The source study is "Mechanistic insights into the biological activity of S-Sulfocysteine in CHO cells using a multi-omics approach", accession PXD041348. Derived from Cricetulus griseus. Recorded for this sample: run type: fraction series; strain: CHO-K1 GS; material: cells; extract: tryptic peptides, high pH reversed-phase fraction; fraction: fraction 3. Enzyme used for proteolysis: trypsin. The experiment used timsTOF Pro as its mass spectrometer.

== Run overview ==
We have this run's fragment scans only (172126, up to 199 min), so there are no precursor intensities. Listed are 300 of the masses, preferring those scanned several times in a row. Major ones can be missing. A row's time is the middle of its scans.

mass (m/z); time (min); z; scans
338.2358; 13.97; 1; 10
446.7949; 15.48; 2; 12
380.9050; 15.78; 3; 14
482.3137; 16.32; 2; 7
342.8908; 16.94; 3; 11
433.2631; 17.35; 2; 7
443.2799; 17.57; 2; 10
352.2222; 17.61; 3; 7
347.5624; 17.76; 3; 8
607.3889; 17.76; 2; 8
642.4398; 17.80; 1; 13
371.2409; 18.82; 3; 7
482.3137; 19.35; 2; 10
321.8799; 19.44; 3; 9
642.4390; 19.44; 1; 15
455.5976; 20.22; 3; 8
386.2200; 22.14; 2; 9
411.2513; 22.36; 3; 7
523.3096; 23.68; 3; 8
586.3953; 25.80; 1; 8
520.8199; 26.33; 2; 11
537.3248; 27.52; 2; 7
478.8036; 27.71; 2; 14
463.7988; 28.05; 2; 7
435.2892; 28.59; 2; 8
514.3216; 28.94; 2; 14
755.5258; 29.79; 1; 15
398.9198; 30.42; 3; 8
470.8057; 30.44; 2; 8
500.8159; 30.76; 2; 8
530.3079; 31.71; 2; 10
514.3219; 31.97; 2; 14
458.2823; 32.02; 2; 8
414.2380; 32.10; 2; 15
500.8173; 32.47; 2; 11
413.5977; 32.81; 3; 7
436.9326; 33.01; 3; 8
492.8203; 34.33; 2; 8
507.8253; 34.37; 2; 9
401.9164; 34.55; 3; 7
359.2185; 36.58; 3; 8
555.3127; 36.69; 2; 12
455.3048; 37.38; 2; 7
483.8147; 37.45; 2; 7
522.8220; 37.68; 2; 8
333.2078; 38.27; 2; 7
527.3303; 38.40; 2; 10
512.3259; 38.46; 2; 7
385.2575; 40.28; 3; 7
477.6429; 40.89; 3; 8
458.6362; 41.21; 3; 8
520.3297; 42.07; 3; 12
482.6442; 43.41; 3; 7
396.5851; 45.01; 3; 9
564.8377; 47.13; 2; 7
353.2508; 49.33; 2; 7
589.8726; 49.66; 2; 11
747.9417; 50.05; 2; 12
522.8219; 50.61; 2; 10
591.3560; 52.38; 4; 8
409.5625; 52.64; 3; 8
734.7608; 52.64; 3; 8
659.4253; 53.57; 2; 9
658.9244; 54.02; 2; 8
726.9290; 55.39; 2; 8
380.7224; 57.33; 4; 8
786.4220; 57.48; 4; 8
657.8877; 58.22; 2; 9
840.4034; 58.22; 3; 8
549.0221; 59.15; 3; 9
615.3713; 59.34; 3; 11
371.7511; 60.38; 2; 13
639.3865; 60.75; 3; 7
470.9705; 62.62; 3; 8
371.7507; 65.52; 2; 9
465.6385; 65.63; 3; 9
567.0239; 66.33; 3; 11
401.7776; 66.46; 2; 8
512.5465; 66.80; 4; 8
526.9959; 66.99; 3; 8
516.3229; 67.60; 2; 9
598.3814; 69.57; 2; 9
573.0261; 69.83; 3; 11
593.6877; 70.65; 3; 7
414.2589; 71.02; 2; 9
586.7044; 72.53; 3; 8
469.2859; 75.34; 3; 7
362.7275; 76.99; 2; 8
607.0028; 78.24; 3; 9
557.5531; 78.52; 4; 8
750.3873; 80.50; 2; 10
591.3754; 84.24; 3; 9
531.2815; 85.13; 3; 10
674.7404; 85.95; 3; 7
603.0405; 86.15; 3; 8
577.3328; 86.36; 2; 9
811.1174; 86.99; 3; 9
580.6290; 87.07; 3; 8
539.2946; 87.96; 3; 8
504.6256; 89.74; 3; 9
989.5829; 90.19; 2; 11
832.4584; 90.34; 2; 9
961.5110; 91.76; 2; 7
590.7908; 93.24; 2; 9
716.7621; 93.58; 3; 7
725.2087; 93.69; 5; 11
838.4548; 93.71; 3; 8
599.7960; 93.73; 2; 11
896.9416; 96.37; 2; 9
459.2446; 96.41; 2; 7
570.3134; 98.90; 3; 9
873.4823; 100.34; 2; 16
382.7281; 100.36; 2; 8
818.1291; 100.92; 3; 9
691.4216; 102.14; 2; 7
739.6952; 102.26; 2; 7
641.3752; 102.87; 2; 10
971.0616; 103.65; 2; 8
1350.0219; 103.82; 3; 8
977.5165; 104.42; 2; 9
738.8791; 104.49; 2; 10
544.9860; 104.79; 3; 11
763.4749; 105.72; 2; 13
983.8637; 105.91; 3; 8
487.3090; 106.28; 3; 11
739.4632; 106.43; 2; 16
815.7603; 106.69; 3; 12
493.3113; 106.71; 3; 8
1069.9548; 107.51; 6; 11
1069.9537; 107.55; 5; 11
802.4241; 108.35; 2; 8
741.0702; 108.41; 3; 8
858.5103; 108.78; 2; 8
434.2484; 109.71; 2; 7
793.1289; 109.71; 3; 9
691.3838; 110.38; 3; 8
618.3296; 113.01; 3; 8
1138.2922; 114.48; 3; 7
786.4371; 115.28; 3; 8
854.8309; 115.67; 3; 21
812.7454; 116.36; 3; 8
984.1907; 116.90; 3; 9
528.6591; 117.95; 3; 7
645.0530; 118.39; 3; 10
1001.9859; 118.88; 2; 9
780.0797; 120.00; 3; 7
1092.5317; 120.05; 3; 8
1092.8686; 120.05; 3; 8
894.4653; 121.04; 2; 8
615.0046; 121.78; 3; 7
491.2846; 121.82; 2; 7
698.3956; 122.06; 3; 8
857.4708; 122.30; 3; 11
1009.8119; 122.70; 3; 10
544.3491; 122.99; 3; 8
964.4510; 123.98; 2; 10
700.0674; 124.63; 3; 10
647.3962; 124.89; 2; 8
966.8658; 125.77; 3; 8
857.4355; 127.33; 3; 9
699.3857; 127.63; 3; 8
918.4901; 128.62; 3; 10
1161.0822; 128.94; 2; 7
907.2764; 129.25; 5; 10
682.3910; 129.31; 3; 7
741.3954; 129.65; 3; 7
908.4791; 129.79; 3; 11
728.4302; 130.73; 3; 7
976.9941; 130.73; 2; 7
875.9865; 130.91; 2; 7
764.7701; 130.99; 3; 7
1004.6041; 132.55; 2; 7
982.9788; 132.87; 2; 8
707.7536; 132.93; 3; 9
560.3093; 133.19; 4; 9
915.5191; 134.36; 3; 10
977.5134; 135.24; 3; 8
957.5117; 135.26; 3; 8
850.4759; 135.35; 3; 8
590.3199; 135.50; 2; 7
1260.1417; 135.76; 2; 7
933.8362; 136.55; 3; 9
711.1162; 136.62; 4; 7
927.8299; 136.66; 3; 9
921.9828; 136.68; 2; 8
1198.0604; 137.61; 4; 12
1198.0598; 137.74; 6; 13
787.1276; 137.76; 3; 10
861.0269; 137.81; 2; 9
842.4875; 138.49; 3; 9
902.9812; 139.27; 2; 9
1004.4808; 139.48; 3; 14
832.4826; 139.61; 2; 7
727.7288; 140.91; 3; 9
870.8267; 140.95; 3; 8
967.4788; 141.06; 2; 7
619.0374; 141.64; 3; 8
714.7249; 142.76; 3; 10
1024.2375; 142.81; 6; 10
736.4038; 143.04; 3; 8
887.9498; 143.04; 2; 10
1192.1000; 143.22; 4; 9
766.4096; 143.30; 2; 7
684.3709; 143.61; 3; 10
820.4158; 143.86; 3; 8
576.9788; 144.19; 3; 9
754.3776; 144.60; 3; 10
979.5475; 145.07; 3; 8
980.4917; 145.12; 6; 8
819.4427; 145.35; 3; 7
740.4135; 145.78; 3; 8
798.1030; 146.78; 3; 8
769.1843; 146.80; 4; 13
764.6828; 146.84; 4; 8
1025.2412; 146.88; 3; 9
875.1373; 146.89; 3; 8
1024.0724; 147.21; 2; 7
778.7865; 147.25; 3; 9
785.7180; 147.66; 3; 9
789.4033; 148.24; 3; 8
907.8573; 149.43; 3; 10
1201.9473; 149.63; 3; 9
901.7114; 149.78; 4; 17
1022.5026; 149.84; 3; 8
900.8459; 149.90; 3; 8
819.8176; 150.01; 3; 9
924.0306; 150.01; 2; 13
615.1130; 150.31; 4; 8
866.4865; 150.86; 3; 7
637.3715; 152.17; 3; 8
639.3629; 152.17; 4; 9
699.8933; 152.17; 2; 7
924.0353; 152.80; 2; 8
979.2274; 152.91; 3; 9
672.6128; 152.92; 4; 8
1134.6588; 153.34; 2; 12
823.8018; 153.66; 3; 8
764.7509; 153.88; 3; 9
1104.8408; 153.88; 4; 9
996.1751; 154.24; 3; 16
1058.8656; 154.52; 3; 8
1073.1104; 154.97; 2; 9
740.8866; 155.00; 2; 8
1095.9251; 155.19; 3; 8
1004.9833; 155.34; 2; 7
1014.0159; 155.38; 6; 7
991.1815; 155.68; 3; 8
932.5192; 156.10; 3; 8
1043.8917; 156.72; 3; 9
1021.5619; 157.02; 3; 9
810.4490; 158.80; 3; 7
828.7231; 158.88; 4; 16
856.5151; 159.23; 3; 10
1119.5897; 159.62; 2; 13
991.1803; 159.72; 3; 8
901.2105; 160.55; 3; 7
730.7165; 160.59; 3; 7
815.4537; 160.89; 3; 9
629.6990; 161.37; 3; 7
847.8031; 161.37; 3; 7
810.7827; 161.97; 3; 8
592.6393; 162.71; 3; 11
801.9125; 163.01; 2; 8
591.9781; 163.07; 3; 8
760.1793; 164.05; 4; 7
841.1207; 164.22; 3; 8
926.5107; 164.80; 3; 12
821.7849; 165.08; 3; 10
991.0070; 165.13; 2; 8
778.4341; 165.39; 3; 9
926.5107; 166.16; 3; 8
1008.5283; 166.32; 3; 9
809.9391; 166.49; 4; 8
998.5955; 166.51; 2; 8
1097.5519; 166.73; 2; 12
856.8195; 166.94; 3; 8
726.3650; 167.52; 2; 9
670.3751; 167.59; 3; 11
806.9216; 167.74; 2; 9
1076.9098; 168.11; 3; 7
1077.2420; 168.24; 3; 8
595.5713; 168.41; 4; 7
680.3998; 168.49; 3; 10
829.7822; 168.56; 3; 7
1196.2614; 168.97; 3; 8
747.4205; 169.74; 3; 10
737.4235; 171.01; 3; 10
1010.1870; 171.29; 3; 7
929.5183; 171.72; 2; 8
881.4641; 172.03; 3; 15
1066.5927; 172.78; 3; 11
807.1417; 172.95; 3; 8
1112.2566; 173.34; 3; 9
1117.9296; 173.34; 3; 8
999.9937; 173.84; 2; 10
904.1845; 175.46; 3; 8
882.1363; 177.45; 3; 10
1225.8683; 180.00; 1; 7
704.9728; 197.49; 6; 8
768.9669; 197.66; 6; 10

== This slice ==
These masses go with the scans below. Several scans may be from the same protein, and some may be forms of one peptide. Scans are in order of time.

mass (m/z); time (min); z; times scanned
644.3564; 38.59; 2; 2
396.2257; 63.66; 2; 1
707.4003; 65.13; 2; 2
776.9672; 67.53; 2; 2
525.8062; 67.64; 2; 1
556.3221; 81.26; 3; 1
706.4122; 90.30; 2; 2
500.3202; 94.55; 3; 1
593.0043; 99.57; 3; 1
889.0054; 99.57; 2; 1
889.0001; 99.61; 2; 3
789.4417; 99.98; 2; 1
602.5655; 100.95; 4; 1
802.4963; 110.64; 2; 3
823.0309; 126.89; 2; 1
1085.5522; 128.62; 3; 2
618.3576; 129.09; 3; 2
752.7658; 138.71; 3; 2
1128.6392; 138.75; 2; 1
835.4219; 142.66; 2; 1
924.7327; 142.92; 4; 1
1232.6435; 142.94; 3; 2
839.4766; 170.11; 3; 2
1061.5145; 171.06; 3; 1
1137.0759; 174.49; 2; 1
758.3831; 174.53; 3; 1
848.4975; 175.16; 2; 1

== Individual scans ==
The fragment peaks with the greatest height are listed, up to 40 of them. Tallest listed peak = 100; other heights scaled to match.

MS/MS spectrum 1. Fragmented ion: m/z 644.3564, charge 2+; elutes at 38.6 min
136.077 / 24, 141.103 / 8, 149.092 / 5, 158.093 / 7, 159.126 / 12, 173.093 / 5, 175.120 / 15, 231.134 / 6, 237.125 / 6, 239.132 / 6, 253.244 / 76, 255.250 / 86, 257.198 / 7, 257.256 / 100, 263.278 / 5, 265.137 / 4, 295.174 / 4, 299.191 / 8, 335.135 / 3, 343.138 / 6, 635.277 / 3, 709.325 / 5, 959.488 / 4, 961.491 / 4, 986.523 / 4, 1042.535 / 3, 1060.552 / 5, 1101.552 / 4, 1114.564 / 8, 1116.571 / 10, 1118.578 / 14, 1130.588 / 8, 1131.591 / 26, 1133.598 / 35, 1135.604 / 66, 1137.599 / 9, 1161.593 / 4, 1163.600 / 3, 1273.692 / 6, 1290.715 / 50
Likeliest peptide: not identified

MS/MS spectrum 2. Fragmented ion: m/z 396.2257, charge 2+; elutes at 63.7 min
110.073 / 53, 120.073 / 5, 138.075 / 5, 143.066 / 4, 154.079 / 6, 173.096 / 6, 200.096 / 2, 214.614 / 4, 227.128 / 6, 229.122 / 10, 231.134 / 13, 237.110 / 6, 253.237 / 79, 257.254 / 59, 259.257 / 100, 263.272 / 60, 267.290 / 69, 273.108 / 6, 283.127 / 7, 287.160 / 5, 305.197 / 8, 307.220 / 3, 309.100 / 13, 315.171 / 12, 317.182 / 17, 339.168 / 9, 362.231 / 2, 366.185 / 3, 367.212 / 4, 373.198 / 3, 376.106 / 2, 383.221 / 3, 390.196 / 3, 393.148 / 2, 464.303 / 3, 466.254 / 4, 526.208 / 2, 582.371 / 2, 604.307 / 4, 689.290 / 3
Likeliest peptide: no reliable match

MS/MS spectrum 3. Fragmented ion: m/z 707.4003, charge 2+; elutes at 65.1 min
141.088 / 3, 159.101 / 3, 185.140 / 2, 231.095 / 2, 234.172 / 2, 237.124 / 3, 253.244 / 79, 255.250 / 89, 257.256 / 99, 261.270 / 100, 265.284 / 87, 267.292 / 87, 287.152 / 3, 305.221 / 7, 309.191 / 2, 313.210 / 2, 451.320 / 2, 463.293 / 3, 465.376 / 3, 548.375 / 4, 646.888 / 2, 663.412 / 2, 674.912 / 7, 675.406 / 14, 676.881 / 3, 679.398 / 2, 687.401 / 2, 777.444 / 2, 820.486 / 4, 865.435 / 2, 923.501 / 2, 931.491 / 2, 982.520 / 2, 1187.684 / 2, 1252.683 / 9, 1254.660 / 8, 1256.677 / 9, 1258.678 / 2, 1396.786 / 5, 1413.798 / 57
Likeliest peptide: none found

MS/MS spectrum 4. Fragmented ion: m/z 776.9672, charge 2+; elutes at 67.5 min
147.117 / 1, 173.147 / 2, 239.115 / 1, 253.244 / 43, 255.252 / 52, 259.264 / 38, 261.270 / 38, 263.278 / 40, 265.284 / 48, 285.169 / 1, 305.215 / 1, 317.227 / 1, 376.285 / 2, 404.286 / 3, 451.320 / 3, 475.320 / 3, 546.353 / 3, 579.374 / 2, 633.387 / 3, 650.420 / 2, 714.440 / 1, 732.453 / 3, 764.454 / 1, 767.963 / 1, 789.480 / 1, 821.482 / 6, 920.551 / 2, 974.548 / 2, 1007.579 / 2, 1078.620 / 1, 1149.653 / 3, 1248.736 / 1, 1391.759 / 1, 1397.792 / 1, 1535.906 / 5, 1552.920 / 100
Likeliest peptide: [+304.2071]-VAASVGNAQK[+304.2071] [0.90]
Assignments: 451.320 = y1+; 579.374 = y2+; 650.420 = y3+; 764.454 = y4+; 821.482 = y5+; 920.551 = y6+; 1007.579 = y7+; 1078.620 = y8+; 1149.653 = y9+; 404.286 = b1+; 475.320 = b2+; 546.353 = b3+; 633.387 = b4+; 732.453 = b5+; 789.480 = b6+; 974.548 = b8+; 714.440 = b5-H2O+; 376.285 = a1+; 767.963 = parent-H2O++; 1552.920 = parent+; 305.215 = intact tag

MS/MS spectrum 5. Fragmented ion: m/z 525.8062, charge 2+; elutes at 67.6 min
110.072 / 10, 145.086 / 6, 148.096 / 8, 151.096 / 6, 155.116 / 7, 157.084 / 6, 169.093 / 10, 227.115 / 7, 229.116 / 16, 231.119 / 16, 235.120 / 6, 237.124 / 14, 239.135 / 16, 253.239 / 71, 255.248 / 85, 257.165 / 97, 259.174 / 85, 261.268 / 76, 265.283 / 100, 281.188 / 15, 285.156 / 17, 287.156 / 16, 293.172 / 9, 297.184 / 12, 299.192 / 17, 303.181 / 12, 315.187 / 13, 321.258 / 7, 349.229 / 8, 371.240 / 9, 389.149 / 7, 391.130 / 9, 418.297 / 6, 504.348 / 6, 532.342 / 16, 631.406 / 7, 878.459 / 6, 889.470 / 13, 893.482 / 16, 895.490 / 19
Likeliest peptide: no reliable match

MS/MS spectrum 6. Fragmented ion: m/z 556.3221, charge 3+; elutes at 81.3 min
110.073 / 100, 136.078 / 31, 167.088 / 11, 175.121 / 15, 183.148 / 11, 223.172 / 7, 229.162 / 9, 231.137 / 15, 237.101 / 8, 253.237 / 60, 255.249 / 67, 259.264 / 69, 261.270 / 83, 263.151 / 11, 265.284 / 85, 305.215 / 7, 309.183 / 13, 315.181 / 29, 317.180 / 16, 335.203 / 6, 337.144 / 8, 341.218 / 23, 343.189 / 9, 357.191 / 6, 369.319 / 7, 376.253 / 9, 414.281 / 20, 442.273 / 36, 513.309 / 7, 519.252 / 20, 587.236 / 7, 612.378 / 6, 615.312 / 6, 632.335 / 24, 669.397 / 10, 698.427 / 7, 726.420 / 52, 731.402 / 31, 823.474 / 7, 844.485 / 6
Likeliest peptide: [+304.2071]-HLGGGPIVLGAESR [0.99]
Assignments: 175.121 = y1+; 519.252 = y5+; 632.335 = y6+; 731.402 = y7+; 844.485 = y8+; 442.273 = b1+; 612.378 = b3+; 669.397 = b4+; 335.203 = b4++; 726.420 = b5+; 823.474 = b6+; 615.312 = y6-NH3+; 414.281 = a1+; 698.427 = a5+; 341.218 = int VLGA; 110.073 = H immonium; 305.215 = intact tag

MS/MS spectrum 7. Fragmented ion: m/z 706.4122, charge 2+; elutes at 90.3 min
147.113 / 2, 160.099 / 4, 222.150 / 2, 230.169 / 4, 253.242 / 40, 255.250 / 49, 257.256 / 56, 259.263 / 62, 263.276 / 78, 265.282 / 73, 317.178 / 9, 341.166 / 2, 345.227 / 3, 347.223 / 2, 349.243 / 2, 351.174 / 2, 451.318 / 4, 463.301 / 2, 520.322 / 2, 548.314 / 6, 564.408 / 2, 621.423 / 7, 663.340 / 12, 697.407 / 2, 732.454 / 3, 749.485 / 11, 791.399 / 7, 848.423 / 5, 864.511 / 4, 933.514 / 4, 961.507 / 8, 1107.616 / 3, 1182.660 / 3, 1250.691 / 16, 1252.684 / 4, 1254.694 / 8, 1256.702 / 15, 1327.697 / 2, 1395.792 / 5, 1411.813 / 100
Likeliest peptide: [+304.2071]-GWDQGLK[+304.2071] [0.90]
Assignments: 451.318 = y1+; 564.408 = y2+; 621.423 = y3+; 749.485 = y4+; 864.511 = y5+; 548.314 = b2+; 663.340 = b3+; 791.399 = b4+; 848.423 = b5+; 961.507 = b6+; 732.454 = y4-NH3+; 520.322 = a2+; 933.514 = a6+; 697.407 = parent-H2O++; 1411.813 = parent+

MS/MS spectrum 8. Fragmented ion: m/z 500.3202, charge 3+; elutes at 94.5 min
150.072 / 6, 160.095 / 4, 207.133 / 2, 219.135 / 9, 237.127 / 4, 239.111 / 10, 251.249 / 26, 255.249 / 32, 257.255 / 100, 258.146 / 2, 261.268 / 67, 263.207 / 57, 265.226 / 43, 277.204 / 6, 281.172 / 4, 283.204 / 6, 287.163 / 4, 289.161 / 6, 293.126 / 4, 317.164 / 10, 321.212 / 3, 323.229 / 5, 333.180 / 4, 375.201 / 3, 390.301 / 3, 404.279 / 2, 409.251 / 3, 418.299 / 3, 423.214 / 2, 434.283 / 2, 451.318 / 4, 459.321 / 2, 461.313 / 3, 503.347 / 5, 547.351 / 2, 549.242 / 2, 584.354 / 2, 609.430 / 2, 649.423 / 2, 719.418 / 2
Likeliest peptide: unknown

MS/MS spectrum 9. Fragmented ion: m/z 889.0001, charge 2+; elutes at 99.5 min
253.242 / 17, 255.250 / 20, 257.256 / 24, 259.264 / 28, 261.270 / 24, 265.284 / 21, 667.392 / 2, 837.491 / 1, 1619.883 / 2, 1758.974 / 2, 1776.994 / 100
Likeliest peptide: [+304.2071]-ISSFNSAVESK[+304.2071] [0.60]
Assignments: 667.392 = y3+; 837.491 = y5+; 1776.994 = parent+

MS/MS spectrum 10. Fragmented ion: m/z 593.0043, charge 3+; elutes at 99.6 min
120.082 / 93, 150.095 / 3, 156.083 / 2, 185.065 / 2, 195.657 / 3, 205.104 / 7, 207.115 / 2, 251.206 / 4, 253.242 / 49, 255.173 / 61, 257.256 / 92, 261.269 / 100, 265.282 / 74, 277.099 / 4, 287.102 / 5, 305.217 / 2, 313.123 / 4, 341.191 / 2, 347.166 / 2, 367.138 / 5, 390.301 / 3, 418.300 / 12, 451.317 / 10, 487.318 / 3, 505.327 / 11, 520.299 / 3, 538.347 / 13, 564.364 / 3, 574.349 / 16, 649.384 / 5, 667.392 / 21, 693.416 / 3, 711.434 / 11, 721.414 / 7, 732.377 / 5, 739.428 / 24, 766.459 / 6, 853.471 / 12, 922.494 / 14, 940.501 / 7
Likeliest peptide: [+304.2071]-ISSFNSAVESK[+304.2071] [0.99]
Assignments: 451.317 = y1+; 538.347 = y2+; 667.392 = y3+; 766.459 = y4+; 418.300 = b1+; 505.327 = b2+; 739.428 = b4+; 853.471 = b5+; 940.501 = b6+; 649.384 = y3-H2O+; 487.318 = b2-H2O+; 574.349 = b3-H2O+; 721.414 = b4-H2O+; 922.494 = b6-H2O+; 390.301 = a1+; 564.364 = a3+; 711.434 = a4+; 120.082 = F immonium

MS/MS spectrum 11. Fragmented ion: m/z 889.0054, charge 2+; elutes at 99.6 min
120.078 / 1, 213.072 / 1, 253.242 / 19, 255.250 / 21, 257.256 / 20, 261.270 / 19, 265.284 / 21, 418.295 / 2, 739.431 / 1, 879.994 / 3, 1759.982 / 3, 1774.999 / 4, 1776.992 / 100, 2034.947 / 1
Likeliest peptide: [+304.2071]-ISSFNSAVESK[+304.2071] [0.60]
Assignments: 418.295 = b1+; 739.431 = b4+; 879.994 = parent-H2O++; 1776.992 = parent+; 120.078 = F immonium

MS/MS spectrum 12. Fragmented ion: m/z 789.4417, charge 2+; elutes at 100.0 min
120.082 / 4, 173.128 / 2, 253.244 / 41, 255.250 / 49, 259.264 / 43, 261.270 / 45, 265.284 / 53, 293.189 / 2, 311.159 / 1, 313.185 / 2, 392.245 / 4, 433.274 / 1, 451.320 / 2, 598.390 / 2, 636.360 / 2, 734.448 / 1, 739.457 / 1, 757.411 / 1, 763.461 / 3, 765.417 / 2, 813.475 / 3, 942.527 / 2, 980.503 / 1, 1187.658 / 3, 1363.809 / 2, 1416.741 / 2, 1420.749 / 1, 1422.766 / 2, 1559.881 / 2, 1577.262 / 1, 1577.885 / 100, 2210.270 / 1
Likeliest peptide: [+304.2071]-SPFEGGTFK[+304.2071] [0.80]
Assignments: 451.320 = y1+; 598.390 = y2+; 813.475 = y5+; 942.527 = y6+; 392.245 = b1+; 636.360 = b3+; 765.417 = b4+; 980.503 = b7+; 1577.885 = parent+; 120.082 = F immonium

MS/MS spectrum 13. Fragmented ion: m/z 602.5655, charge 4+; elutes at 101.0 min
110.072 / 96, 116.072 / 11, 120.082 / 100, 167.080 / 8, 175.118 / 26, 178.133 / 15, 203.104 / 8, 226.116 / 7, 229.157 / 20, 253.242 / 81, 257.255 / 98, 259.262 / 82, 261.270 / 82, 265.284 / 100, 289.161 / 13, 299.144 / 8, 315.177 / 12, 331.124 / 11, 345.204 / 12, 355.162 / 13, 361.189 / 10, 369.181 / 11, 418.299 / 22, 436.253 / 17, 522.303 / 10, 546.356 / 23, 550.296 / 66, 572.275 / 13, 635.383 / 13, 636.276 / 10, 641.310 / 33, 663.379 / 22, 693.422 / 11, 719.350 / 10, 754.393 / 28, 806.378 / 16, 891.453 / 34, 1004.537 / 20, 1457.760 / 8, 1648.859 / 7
Likeliest peptide: [+304.2071]-MNLASEPQEVLHIGSAHNR [0.99]
Assignments: 175.118 = y1+; 289.161 = y2+; 641.310 = y6+; 754.393 = y7+; 891.453 = y8+; 1004.537 = y9+; 1457.760 = y13+; 436.253 = b1+; 550.296 = b2+; 663.379 = b3+; 522.303 = a2+; 635.383 = a3+; 355.162 = int EPQ; 110.072 = H immonium

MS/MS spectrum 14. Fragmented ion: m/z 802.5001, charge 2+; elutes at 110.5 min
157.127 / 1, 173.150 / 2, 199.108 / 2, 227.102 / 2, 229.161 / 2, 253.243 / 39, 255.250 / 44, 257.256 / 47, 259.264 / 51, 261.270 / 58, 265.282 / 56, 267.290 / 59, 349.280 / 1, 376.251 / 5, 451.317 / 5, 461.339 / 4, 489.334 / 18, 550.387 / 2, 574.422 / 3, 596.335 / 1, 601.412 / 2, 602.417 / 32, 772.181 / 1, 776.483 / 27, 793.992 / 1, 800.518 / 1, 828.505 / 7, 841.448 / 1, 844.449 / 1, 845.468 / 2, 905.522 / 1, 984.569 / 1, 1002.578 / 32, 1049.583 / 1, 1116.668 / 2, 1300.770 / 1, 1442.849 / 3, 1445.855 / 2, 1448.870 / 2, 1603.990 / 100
Likeliest peptide: [+304.2071]-ALIPEPEVK[+304.2071] [0.99]
Assignments: 451.317 = y1+; 550.387 = y2+; 776.483 = y4+; 905.522 = y5+; 1002.578 = y6+; 376.251 = b1+; 489.334 = b2+; 602.417 = b3+; 828.505 = b5+; 984.569 = y6-H2O+; 461.339 = a2+; 574.422 = a3+; 800.518 = a5+; 793.992 = parent-NH3++; 1603.990 = parent+

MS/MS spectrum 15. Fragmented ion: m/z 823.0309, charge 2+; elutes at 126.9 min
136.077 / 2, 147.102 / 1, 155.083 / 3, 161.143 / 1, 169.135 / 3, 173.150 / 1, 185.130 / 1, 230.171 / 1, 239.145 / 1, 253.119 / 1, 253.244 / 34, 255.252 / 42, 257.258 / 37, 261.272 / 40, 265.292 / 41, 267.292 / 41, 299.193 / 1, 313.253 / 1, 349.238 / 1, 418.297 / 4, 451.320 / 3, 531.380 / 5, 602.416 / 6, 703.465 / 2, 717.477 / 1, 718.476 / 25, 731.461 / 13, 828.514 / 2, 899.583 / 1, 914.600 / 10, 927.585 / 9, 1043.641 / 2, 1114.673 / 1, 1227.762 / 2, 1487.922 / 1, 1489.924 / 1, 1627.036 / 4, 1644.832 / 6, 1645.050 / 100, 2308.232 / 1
Likeliest peptide: [+304.2071]-LLAEPVPGIK[+304.2071] [0.99]
Assignments: 451.320 = y1+; 718.476 = y4+; 914.600 = y6+; 1043.641 = y7+; 1114.673 = y8+; 1227.762 = y9+; 418.297 = b1+; 531.380 = b2+; 602.416 = b3+; 731.461 = b4+; 828.514 = b5+; 927.585 = b6+; 703.465 = a4+; 899.583 = a6+; 1645.050 = parent+

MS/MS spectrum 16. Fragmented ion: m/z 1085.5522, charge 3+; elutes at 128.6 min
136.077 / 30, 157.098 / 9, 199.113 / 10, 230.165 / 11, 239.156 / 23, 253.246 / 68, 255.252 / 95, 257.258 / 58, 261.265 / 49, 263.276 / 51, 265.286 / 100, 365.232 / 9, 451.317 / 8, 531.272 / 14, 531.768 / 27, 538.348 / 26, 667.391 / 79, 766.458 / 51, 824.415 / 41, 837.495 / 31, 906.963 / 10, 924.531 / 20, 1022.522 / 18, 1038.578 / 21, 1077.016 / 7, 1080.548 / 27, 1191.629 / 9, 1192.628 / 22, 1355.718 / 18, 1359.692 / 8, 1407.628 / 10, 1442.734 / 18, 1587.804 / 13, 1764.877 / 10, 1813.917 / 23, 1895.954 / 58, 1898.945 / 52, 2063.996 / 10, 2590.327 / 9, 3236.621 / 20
Against scan 10, this peptide measures about 1477.64 Da heavier. Recurring here: scan 10's y1+, y2+, y3+ and y4+. Shifted by that mass: that scan's b1+ to 1895.954 (b14+ here).
Likeliest peptide: [+304.2071]-QYNNPTGLYSPENISSFNSAVESK[+304.2071] [0.99]
Assignments: 451.317 = y1+; 538.348 = y2+; 667.391 = y3+; 766.458 = y4+; 837.495 = y5+; 924.531 = y6+; 1038.578 = y7+; 1359.692 = y10+; 906.963 = y14++; 824.415 = b4+; 1022.522 = b6+; 1192.628 = b8+; 1355.718 = b9+; 1442.734 = b10+; 1895.954 = b14+; 1764.877 = b13-H2O+; 136.077 = Y immonium

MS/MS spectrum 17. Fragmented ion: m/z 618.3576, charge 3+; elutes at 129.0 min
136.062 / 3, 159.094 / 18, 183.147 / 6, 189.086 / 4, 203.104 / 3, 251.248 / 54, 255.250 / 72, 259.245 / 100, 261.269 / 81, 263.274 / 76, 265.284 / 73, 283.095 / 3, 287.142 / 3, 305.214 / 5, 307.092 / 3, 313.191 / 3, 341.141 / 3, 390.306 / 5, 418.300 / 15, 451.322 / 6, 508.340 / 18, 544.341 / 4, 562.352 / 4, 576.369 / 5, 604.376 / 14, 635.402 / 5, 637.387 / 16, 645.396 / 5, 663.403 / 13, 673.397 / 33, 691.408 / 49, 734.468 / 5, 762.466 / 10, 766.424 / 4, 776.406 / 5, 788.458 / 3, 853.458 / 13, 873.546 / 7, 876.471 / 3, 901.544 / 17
Likeliest peptide: [+304.2071]-IWSPLVSEEGK[+304.2071] [0.99]
Assignments: 451.322 = y1+; 508.340 = y2+; 637.387 = y3+; 766.424 = y4+; 853.458 = y5+; 418.300 = b1+; 604.376 = b2+; 691.408 = b3+; 788.458 = b4+; 901.544 = b5+; 673.397 = b3-H2O+; 390.306 = a1+; 873.546 = a5+; 159.094 = W immonium; 305.214 = intact tag

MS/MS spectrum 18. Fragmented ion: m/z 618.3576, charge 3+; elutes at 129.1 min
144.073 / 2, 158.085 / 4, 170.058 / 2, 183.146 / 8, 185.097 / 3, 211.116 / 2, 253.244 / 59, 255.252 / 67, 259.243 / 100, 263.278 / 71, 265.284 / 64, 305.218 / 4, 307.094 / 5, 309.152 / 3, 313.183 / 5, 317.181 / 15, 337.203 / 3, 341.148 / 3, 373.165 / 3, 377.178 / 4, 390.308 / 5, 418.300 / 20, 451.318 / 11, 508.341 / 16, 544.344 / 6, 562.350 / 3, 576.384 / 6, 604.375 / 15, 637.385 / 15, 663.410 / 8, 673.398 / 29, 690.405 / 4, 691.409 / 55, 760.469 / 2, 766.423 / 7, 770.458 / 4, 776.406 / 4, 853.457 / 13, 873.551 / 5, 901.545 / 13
Same precursor as scan 17 and at about the same time. Recurring here: that scan's b2+, b3+, b5+, y1+, y2+, y3+, y4+ and y5+.
Likeliest peptide: [+304.2071]-IWSPLVSEEGK[+304.2071] [0.99]
Assignments: 451.318 = y1+; 508.341 = y2+; 637.385 = y3+; 766.423 = y4+; 853.457 = y5+; 418.300 = b1+; 604.375 = b2+; 691.409 = b3+; 901.545 = b5+; 673.398 = b3-H2O+; 770.458 = b4-H2O+; 390.308 = a1+; 576.384 = a2+; 663.410 = a3+; 873.551 = a5+

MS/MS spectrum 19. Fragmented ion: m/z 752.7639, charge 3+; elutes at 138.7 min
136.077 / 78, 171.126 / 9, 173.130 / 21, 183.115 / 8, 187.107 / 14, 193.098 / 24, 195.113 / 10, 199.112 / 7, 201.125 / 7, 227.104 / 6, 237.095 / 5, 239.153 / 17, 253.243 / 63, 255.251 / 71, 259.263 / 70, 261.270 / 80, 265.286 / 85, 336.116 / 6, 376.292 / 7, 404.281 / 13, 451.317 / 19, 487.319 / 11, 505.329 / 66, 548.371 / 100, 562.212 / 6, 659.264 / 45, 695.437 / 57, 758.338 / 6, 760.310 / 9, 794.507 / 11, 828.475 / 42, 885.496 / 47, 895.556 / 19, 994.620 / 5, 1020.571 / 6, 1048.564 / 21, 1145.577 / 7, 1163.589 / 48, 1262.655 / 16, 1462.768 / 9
Likeliest peptide: [+304.2071]-VTPPEGYDVVTVFPK[+304.2071] [0.99]
Assignments: 451.317 = y1+; 548.371 = y2+; 695.437 = y3+; 794.507 = y4+; 895.556 = y5+; 994.620 = y6+; 404.281 = b1+; 505.329 = b2+; 828.475 = b5+; 885.496 = b6+; 1048.564 = b7+; 1163.589 = b8+; 1262.655 = b9+; 1462.768 = b11+; 487.319 = b2-H2O+; 1145.577 = b8-H2O+; 1020.571 = a7+; 195.113 = int PP; 227.104 = int PE; 336.116 = int GYD; 562.212 = int PEGYD; 659.264 = int PPEGYD; 136.077 = Y immonium

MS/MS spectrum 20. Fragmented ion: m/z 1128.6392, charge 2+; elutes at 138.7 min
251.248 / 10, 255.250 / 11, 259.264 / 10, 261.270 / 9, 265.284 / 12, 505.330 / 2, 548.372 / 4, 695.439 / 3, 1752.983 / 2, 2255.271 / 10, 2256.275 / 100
The same neutral mass as scan 19, in a different charge state and at about the same time. Shared peaks include that scan's b2+, y2+ and y3+.
Likeliest peptide: [+304.2071]-VTPPEGYDVVTVFPK[+304.2071] [0.60]
Assignments: 548.372 = y2+; 695.439 = y3+; 505.330 = b2+; 2256.275 = parent+

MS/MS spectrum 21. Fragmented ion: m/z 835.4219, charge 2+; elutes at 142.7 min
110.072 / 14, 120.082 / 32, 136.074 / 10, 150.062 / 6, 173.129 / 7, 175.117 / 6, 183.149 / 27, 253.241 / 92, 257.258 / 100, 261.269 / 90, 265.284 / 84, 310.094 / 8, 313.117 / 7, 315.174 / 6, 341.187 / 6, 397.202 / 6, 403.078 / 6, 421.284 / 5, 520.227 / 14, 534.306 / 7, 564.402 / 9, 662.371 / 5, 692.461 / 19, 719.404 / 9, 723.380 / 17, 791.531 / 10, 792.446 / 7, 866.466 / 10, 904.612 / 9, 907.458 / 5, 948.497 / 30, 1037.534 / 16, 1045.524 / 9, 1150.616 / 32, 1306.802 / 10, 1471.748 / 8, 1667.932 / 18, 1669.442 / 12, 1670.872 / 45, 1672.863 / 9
Likeliest peptide: no reliable match

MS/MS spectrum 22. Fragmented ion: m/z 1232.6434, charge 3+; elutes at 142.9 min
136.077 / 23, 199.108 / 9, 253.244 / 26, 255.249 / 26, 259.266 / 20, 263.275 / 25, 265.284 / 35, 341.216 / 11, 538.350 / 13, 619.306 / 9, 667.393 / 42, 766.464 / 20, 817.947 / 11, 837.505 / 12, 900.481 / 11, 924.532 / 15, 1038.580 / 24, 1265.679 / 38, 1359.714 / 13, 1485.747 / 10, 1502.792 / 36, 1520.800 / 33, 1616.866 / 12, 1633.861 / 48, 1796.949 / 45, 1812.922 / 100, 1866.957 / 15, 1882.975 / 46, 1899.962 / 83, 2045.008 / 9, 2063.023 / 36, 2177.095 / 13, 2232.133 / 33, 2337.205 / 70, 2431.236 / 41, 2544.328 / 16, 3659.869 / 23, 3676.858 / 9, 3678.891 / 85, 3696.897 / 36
Compared with scan 16, this peptide measures about 441.27 Da heavier. Recurring here: scan 16's y2+, y3+, y4+, y5+, y6+, y7+ and y10+. Moved by the same mass: scan 16's b4+ to 1265.679 (b8+ here), b14+ to 2337.205 (b18+ here).
Likeliest peptide: [+304.2071]-IITNQYNNPTGLYSPENISSFNSAVESK[+304.2071] [0.90]
Assignments: 538.350 = y2+; 667.393 = y3+; 766.464 = y4+; 837.505 = y5+; 924.532 = y6+; 1038.580 = y7+; 1359.714 = y10+; 1812.922 = y14+; 1899.962 = y15+; 2063.023 = y16+; 2431.236 = y20+; 1265.679 = b8+; 1520.800 = b11+; 1796.949 = b13+; 2337.205 = b18+; 2045.008 = y16-H2O+; 1502.792 = b11-H2O+; 1616.866 = b12-NH3+; 1866.957 = b14-NH3+; 199.108 = int PT; 619.306 = int PTGLYS; 136.077 = Y immonium

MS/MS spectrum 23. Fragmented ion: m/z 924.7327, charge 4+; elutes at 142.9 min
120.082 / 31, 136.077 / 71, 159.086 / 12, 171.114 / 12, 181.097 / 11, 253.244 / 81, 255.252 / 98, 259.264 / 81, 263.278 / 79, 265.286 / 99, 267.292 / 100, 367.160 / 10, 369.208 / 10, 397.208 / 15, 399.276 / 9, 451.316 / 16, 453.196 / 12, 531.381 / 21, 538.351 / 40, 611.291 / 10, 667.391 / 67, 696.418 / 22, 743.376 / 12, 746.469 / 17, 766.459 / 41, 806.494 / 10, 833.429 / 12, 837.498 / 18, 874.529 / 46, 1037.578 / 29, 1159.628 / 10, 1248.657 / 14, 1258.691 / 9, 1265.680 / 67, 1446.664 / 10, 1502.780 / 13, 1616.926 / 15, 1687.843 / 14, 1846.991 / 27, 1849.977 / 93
Same neutral mass as scan 22, in a different charge state and at about the same time. Recurring here: that scan's b8+, y2+, y3+, y4+ and y5+.
Likeliest peptide: [+304.2071]-IITNQYNNPTGLYSPENISSFNSAVESK[+304.2071] [0.90]
Assignments: 451.316 = y1+; 538.351 = y2+; 667.391 = y3+; 766.459 = y4+; 837.498 = y5+; 531.381 = b2+; 746.469 = b4+; 874.529 = b5+; 1265.680 = b8+; 1248.657 = b8-NH3+; 1502.780 = b11-H2O+; 120.082 = F immonium; 136.077 = Y immonium
Probably mixed in: [+304.2071]-LGEDNINVVEGNEQFISASK[+304.2071] (3+), giving 696.418 = y4+; 833.429 = b5+; 1159.628 = b8+; 1258.691 = b9+; 1687.843 = b13+

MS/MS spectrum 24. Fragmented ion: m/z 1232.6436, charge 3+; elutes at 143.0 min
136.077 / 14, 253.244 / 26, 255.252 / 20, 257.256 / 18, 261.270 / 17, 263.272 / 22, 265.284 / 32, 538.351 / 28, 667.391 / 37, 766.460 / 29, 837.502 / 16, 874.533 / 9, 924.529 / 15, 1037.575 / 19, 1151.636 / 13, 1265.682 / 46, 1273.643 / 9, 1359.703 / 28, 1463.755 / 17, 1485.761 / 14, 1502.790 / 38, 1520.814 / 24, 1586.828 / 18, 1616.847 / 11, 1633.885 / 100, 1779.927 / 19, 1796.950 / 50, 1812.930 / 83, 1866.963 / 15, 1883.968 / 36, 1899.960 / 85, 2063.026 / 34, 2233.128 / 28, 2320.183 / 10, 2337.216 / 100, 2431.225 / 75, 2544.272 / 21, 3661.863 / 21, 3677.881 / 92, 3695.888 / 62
Same precursor as scan 22 and at about the same time. The peaks in common include that scan's y4+, y5+, y6+, y10+, y14+, y15+, y16+ and y20+.
Likeliest peptide: [+304.2071]-IITNQYNNPTGLYSPENISSFNSAVESK[+304.2071] [0.99]
Assignments: 538.351 = y2+; 667.391 = y3+; 766.460 = y4+; 837.502 = y5+; 924.529 = y6+; 1359.703 = y10+; 1586.828 = y12+; 1812.930 = y14+; 1899.960 = y15+; 2063.026 = y16+; 2233.128 = y18+; 2431.225 = y20+; 874.533 = b5+; 1151.636 = b7+; 1265.682 = b8+; 1520.814 = b11+; 1633.885 = b12+; 1796.950 = b13+; 1883.968 = b14+; 2337.216 = b18+; 1502.790 = b11-H2O+; 1616.847 = b12-NH3+; 1779.927 = b13-NH3+; 1866.963 = b14-NH3+; 2320.183 = b18-NH3+; 3695.888 = parent+; 136.077 = Y immonium

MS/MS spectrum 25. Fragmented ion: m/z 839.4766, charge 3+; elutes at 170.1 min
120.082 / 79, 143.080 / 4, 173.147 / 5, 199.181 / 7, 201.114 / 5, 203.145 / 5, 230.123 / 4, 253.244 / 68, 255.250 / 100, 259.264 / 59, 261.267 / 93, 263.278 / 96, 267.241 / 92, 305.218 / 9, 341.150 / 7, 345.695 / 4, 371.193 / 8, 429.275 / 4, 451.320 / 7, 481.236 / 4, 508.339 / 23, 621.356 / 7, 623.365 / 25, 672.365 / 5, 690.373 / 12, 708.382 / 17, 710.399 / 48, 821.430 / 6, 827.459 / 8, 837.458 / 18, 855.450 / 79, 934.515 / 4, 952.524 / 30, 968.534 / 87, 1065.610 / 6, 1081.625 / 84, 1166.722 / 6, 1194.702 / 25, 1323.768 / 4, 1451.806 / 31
Likeliest peptide: [+304.2071]-QSTSFLLLQEILESDGK[+304.2071] [0.99]
Assignments: 451.320 = y1+; 508.339 = y2+; 623.365 = y3+; 710.399 = y4+; 952.524 = y6+; 1065.610 = y7+; 621.356 = b3+; 708.382 = b4+; 855.450 = b5+; 968.534 = b6+; 1081.625 = b7+; 1194.702 = b8+; 1451.806 = b10+; 821.430 = y5-H2O+; 934.515 = y6-H2O+; 690.373 = b4-H2O+; 827.459 = a5+; 371.193 = int LQE; 120.082 = F immonium

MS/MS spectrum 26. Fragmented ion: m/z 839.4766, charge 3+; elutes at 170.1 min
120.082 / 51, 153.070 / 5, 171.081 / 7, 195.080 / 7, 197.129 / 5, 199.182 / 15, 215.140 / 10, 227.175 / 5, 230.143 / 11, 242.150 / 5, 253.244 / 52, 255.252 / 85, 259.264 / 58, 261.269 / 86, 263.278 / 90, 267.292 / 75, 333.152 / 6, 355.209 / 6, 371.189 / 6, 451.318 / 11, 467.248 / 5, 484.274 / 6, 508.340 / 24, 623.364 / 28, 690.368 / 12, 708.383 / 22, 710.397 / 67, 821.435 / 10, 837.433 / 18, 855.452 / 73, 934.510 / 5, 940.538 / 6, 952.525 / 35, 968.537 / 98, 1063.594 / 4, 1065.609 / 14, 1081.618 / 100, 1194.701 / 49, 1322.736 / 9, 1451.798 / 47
The same precursor as scan 25 and at about the same time. Shared peaks include that scan's b8+, b10+, y1+, y2+, y3+, y4+, y6+ and y7+.
Likeliest peptide: [+304.2071]-QSTSFLLLQEILESDGK[+304.2071] [0.99]
Assignments: 451.318 = y1+; 508.340 = y2+; 623.364 = y3+; 710.397 = y4+; 952.525 = y6+; 1065.609 = y7+; 708.383 = b4+; 855.452 = b5+; 968.537 = b6+; 1081.618 = b7+; 1194.701 = b8+; 1451.798 = b10+; 821.435 = y5-H2O+; 934.510 = y6-H2O+; 690.368 = b4-H2O+; 837.433 = b5-H2O+; 940.538 = a6+; 199.182 = int LL-CO; 227.175 = int LL; 242.150 = int LQ; 371.189 = int LQE; 484.274 = int LLQE; 120.082 = F immonium

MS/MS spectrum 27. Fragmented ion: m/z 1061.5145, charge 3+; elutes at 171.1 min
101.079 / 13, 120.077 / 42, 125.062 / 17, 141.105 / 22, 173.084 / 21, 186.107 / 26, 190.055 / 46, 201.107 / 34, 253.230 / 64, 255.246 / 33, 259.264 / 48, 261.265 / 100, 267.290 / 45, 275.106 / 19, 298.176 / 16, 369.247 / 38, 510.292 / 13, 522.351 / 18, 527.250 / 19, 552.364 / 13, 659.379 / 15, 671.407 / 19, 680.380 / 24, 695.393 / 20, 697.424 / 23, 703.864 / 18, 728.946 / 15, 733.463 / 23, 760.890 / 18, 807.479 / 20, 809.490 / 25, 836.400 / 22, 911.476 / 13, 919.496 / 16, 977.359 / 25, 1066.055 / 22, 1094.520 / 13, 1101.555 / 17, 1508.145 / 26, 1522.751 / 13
Likeliest peptide: unknown

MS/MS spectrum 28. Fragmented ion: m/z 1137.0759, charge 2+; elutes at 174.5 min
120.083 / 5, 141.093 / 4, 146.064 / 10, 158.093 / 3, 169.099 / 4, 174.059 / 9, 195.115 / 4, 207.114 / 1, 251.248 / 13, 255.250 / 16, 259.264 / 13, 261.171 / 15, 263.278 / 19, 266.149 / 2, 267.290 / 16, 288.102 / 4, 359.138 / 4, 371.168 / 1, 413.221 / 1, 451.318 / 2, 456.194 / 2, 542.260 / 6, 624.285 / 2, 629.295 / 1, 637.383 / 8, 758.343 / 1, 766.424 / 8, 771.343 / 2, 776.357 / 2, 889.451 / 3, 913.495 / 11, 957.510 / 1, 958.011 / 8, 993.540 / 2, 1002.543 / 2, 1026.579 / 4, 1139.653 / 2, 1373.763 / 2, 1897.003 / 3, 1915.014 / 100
Likeliest peptide: [+42.0106]-MNAPPAFESFLLFEGEK[+304.2071] [0.99]
Assignments: 451.318 = y1+; 637.383 = y3+; 766.424 = y4+; 913.495 = y5+; 1026.579 = y6+; 1139.653 = y7+; 1373.763 = y9+; 1915.014 = y14+; 958.011 = y14++; 993.540 = y15++; 174.059 = b1+; 288.102 = b2+; 359.138 = b3+; 456.194 = b4+; 624.285 = b6+; 771.343 = b7+; 1897.003 = y14-H2O+; 146.064 = a1+; 169.099 = int AP; 266.149 = int APP; 413.221 = int PPAF; 542.260 = int PPAFE; 629.295 = int PPAFES; 120.083 = F immonium

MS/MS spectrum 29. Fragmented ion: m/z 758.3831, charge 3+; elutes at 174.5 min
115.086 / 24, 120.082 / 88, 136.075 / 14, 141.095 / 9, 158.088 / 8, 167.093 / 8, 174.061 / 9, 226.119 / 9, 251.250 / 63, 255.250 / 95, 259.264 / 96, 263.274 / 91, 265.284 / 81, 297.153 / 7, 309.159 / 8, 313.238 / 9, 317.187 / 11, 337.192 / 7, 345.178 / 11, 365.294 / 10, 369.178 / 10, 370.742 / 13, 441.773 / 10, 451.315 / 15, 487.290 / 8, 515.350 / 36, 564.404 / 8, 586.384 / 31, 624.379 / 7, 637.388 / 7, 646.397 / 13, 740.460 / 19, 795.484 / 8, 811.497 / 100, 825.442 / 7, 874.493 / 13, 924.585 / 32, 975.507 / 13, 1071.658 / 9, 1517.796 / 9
Same neutral mass as scan 28, in a different charge state and at about the same time. Recurring here: scan 28's b1+, y1+ and y3+.
Likeliest peptide: [+42.0106]-MNAPPAFESFLLFEGEK[+304.2071] [0.90]
Assignments: 451.315 = y1+; 637.388 = y3+; 825.442 = y11++; 174.061 = b1+; 120.082 = F immonium

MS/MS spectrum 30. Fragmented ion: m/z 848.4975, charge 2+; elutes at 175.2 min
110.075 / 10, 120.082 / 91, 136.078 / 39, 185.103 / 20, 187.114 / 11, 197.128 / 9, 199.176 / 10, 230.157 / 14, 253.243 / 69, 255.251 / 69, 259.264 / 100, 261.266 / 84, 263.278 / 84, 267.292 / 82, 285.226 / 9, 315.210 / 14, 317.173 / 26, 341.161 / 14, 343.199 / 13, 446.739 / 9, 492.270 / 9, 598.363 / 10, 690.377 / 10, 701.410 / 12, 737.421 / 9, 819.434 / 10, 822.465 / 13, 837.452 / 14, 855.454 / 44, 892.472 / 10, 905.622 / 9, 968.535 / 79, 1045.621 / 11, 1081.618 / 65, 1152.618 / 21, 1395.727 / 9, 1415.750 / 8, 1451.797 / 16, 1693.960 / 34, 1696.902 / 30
Compared with scan 25, the neutral mass is about 820.43 Da lighter. The peaks in common include that scan's b5+, b6+, b7+ and b10+.
Likeliest peptide: [+304.2071]-QSTSFLLLQEIL [0.55]
Assignments: 855.454 = b5+; 968.535 = b6+; 1081.618 = b7+; 1451.797 = b10+; 690.377 = b4-H2O+; 837.452 = b5-H2O+; 120.082 = F immonium

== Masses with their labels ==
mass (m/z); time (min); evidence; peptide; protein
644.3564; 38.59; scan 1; unassigned; -
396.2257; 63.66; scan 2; unassigned; -
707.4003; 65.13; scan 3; unassigned; -
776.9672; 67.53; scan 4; [+304.2071]-VAASVGNAQK[+304.2071]; Pdlim1
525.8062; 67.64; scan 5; unassigned; -
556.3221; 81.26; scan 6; [+304.2071]-HLGGGPIVLGAESR; Stx5
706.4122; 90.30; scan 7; [+304.2071]-GWDQGLK[+304.2071]; Fkbp14
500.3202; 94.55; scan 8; unassigned; -
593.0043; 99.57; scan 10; [+304.2071]-ISSFNSAVESK[+304.2071]; Pdlim1
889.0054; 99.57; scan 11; [+304.2071]-ISSFNSAVESK[+304.2071] (uncertain); Pdlim1, if the peptide is right
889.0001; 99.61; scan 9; [+304.2071]-ISSFNSAVESK[+304.2071] (uncertain); Pdlim1, if the peptide is right
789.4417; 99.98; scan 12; [+304.2071]-SPFEGGTFK[+304.2071] (uncertain); Ubiquitin-conjugating enzyme E2 N (G3HS88), if the peptide is right
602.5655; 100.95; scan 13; [+304.2071]-MNLASEPQEVLHIGSAHNR; Pdlim1
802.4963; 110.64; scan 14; [+304.2071]-ALIPEPEVK[+304.2071]; Fkbp14
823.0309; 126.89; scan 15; [+304.2071]-LLAEPVPGIK[+304.2071]; Ubiquitin-conjugating enzyme E2 N (G3HS88)
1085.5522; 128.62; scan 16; [+304.2071]-QYNNPTGLYSPENISSFNSAVESK[+304.2071]; Pdlim1
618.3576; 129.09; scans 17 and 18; [+304.2071]-IWSPLVSEEGK[+304.2071]; Pdlim1
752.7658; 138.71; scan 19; [+304.2071]-VTPPEGYDVVTVFPK[+304.2071]; Pdlim1
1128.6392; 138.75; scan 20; [+304.2071]-VTPPEGYDVVTVFPK[+304.2071] (uncertain); Pdlim1, if the peptide is right
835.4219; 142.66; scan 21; unassigned; -
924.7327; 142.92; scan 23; [+304.2071]-IITNQYNNPTGLYSPENISSFNSAVESK[+304.2071]; Pdlim1
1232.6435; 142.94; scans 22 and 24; [+304.2071]-IITNQYNNPTGLYSPENISSFNSAVESK[+304.2071]; Pdlim1
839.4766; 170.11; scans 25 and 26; [+304.2071]-QSTSFLLLQEILESDGK[+304.2071]; Pdlim1
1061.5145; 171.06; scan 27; unassigned; -
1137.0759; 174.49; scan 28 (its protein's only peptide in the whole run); [+42.0106]-MNAPPAFESFLLFEGEK[+304.2071]; DNA-directed RNA polymerase II subunit RPB11-a (A0A061I9R5) (rests on one peptide)
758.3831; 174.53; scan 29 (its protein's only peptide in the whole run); [+42.0106]-MNAPPAFESFLLFEGEK[+304.2071]; DNA-directed RNA polymerase II subunit RPB11-a (A0A061I9R5) (rests on one peptide)
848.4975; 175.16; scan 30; [+304.2071]-QSTSFLLLQEIL (uncertain); Pdlim1, if the peptide is right

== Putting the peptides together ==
- Scans 4, 10, 13, 16, 17, 18, 19, 22, 23, 24, 25 and 26: 8 peptides of PDZ and LIM domain 1 (elfin) (Pdlim1, G3HXY1). These scans cover residues 88-98, 104-122, 139-166, 212-228, 247-256 and 315-329 of its 329 residues. Scans 9, 11, 20 and 30 may belong here too.
- Scans 7 and 14: 2 peptides of peptidylprolyl isomerase (Fkbp14, A0A9J7KCM6). These scans cover residues 20-28 and 114-120 of its 238 residues.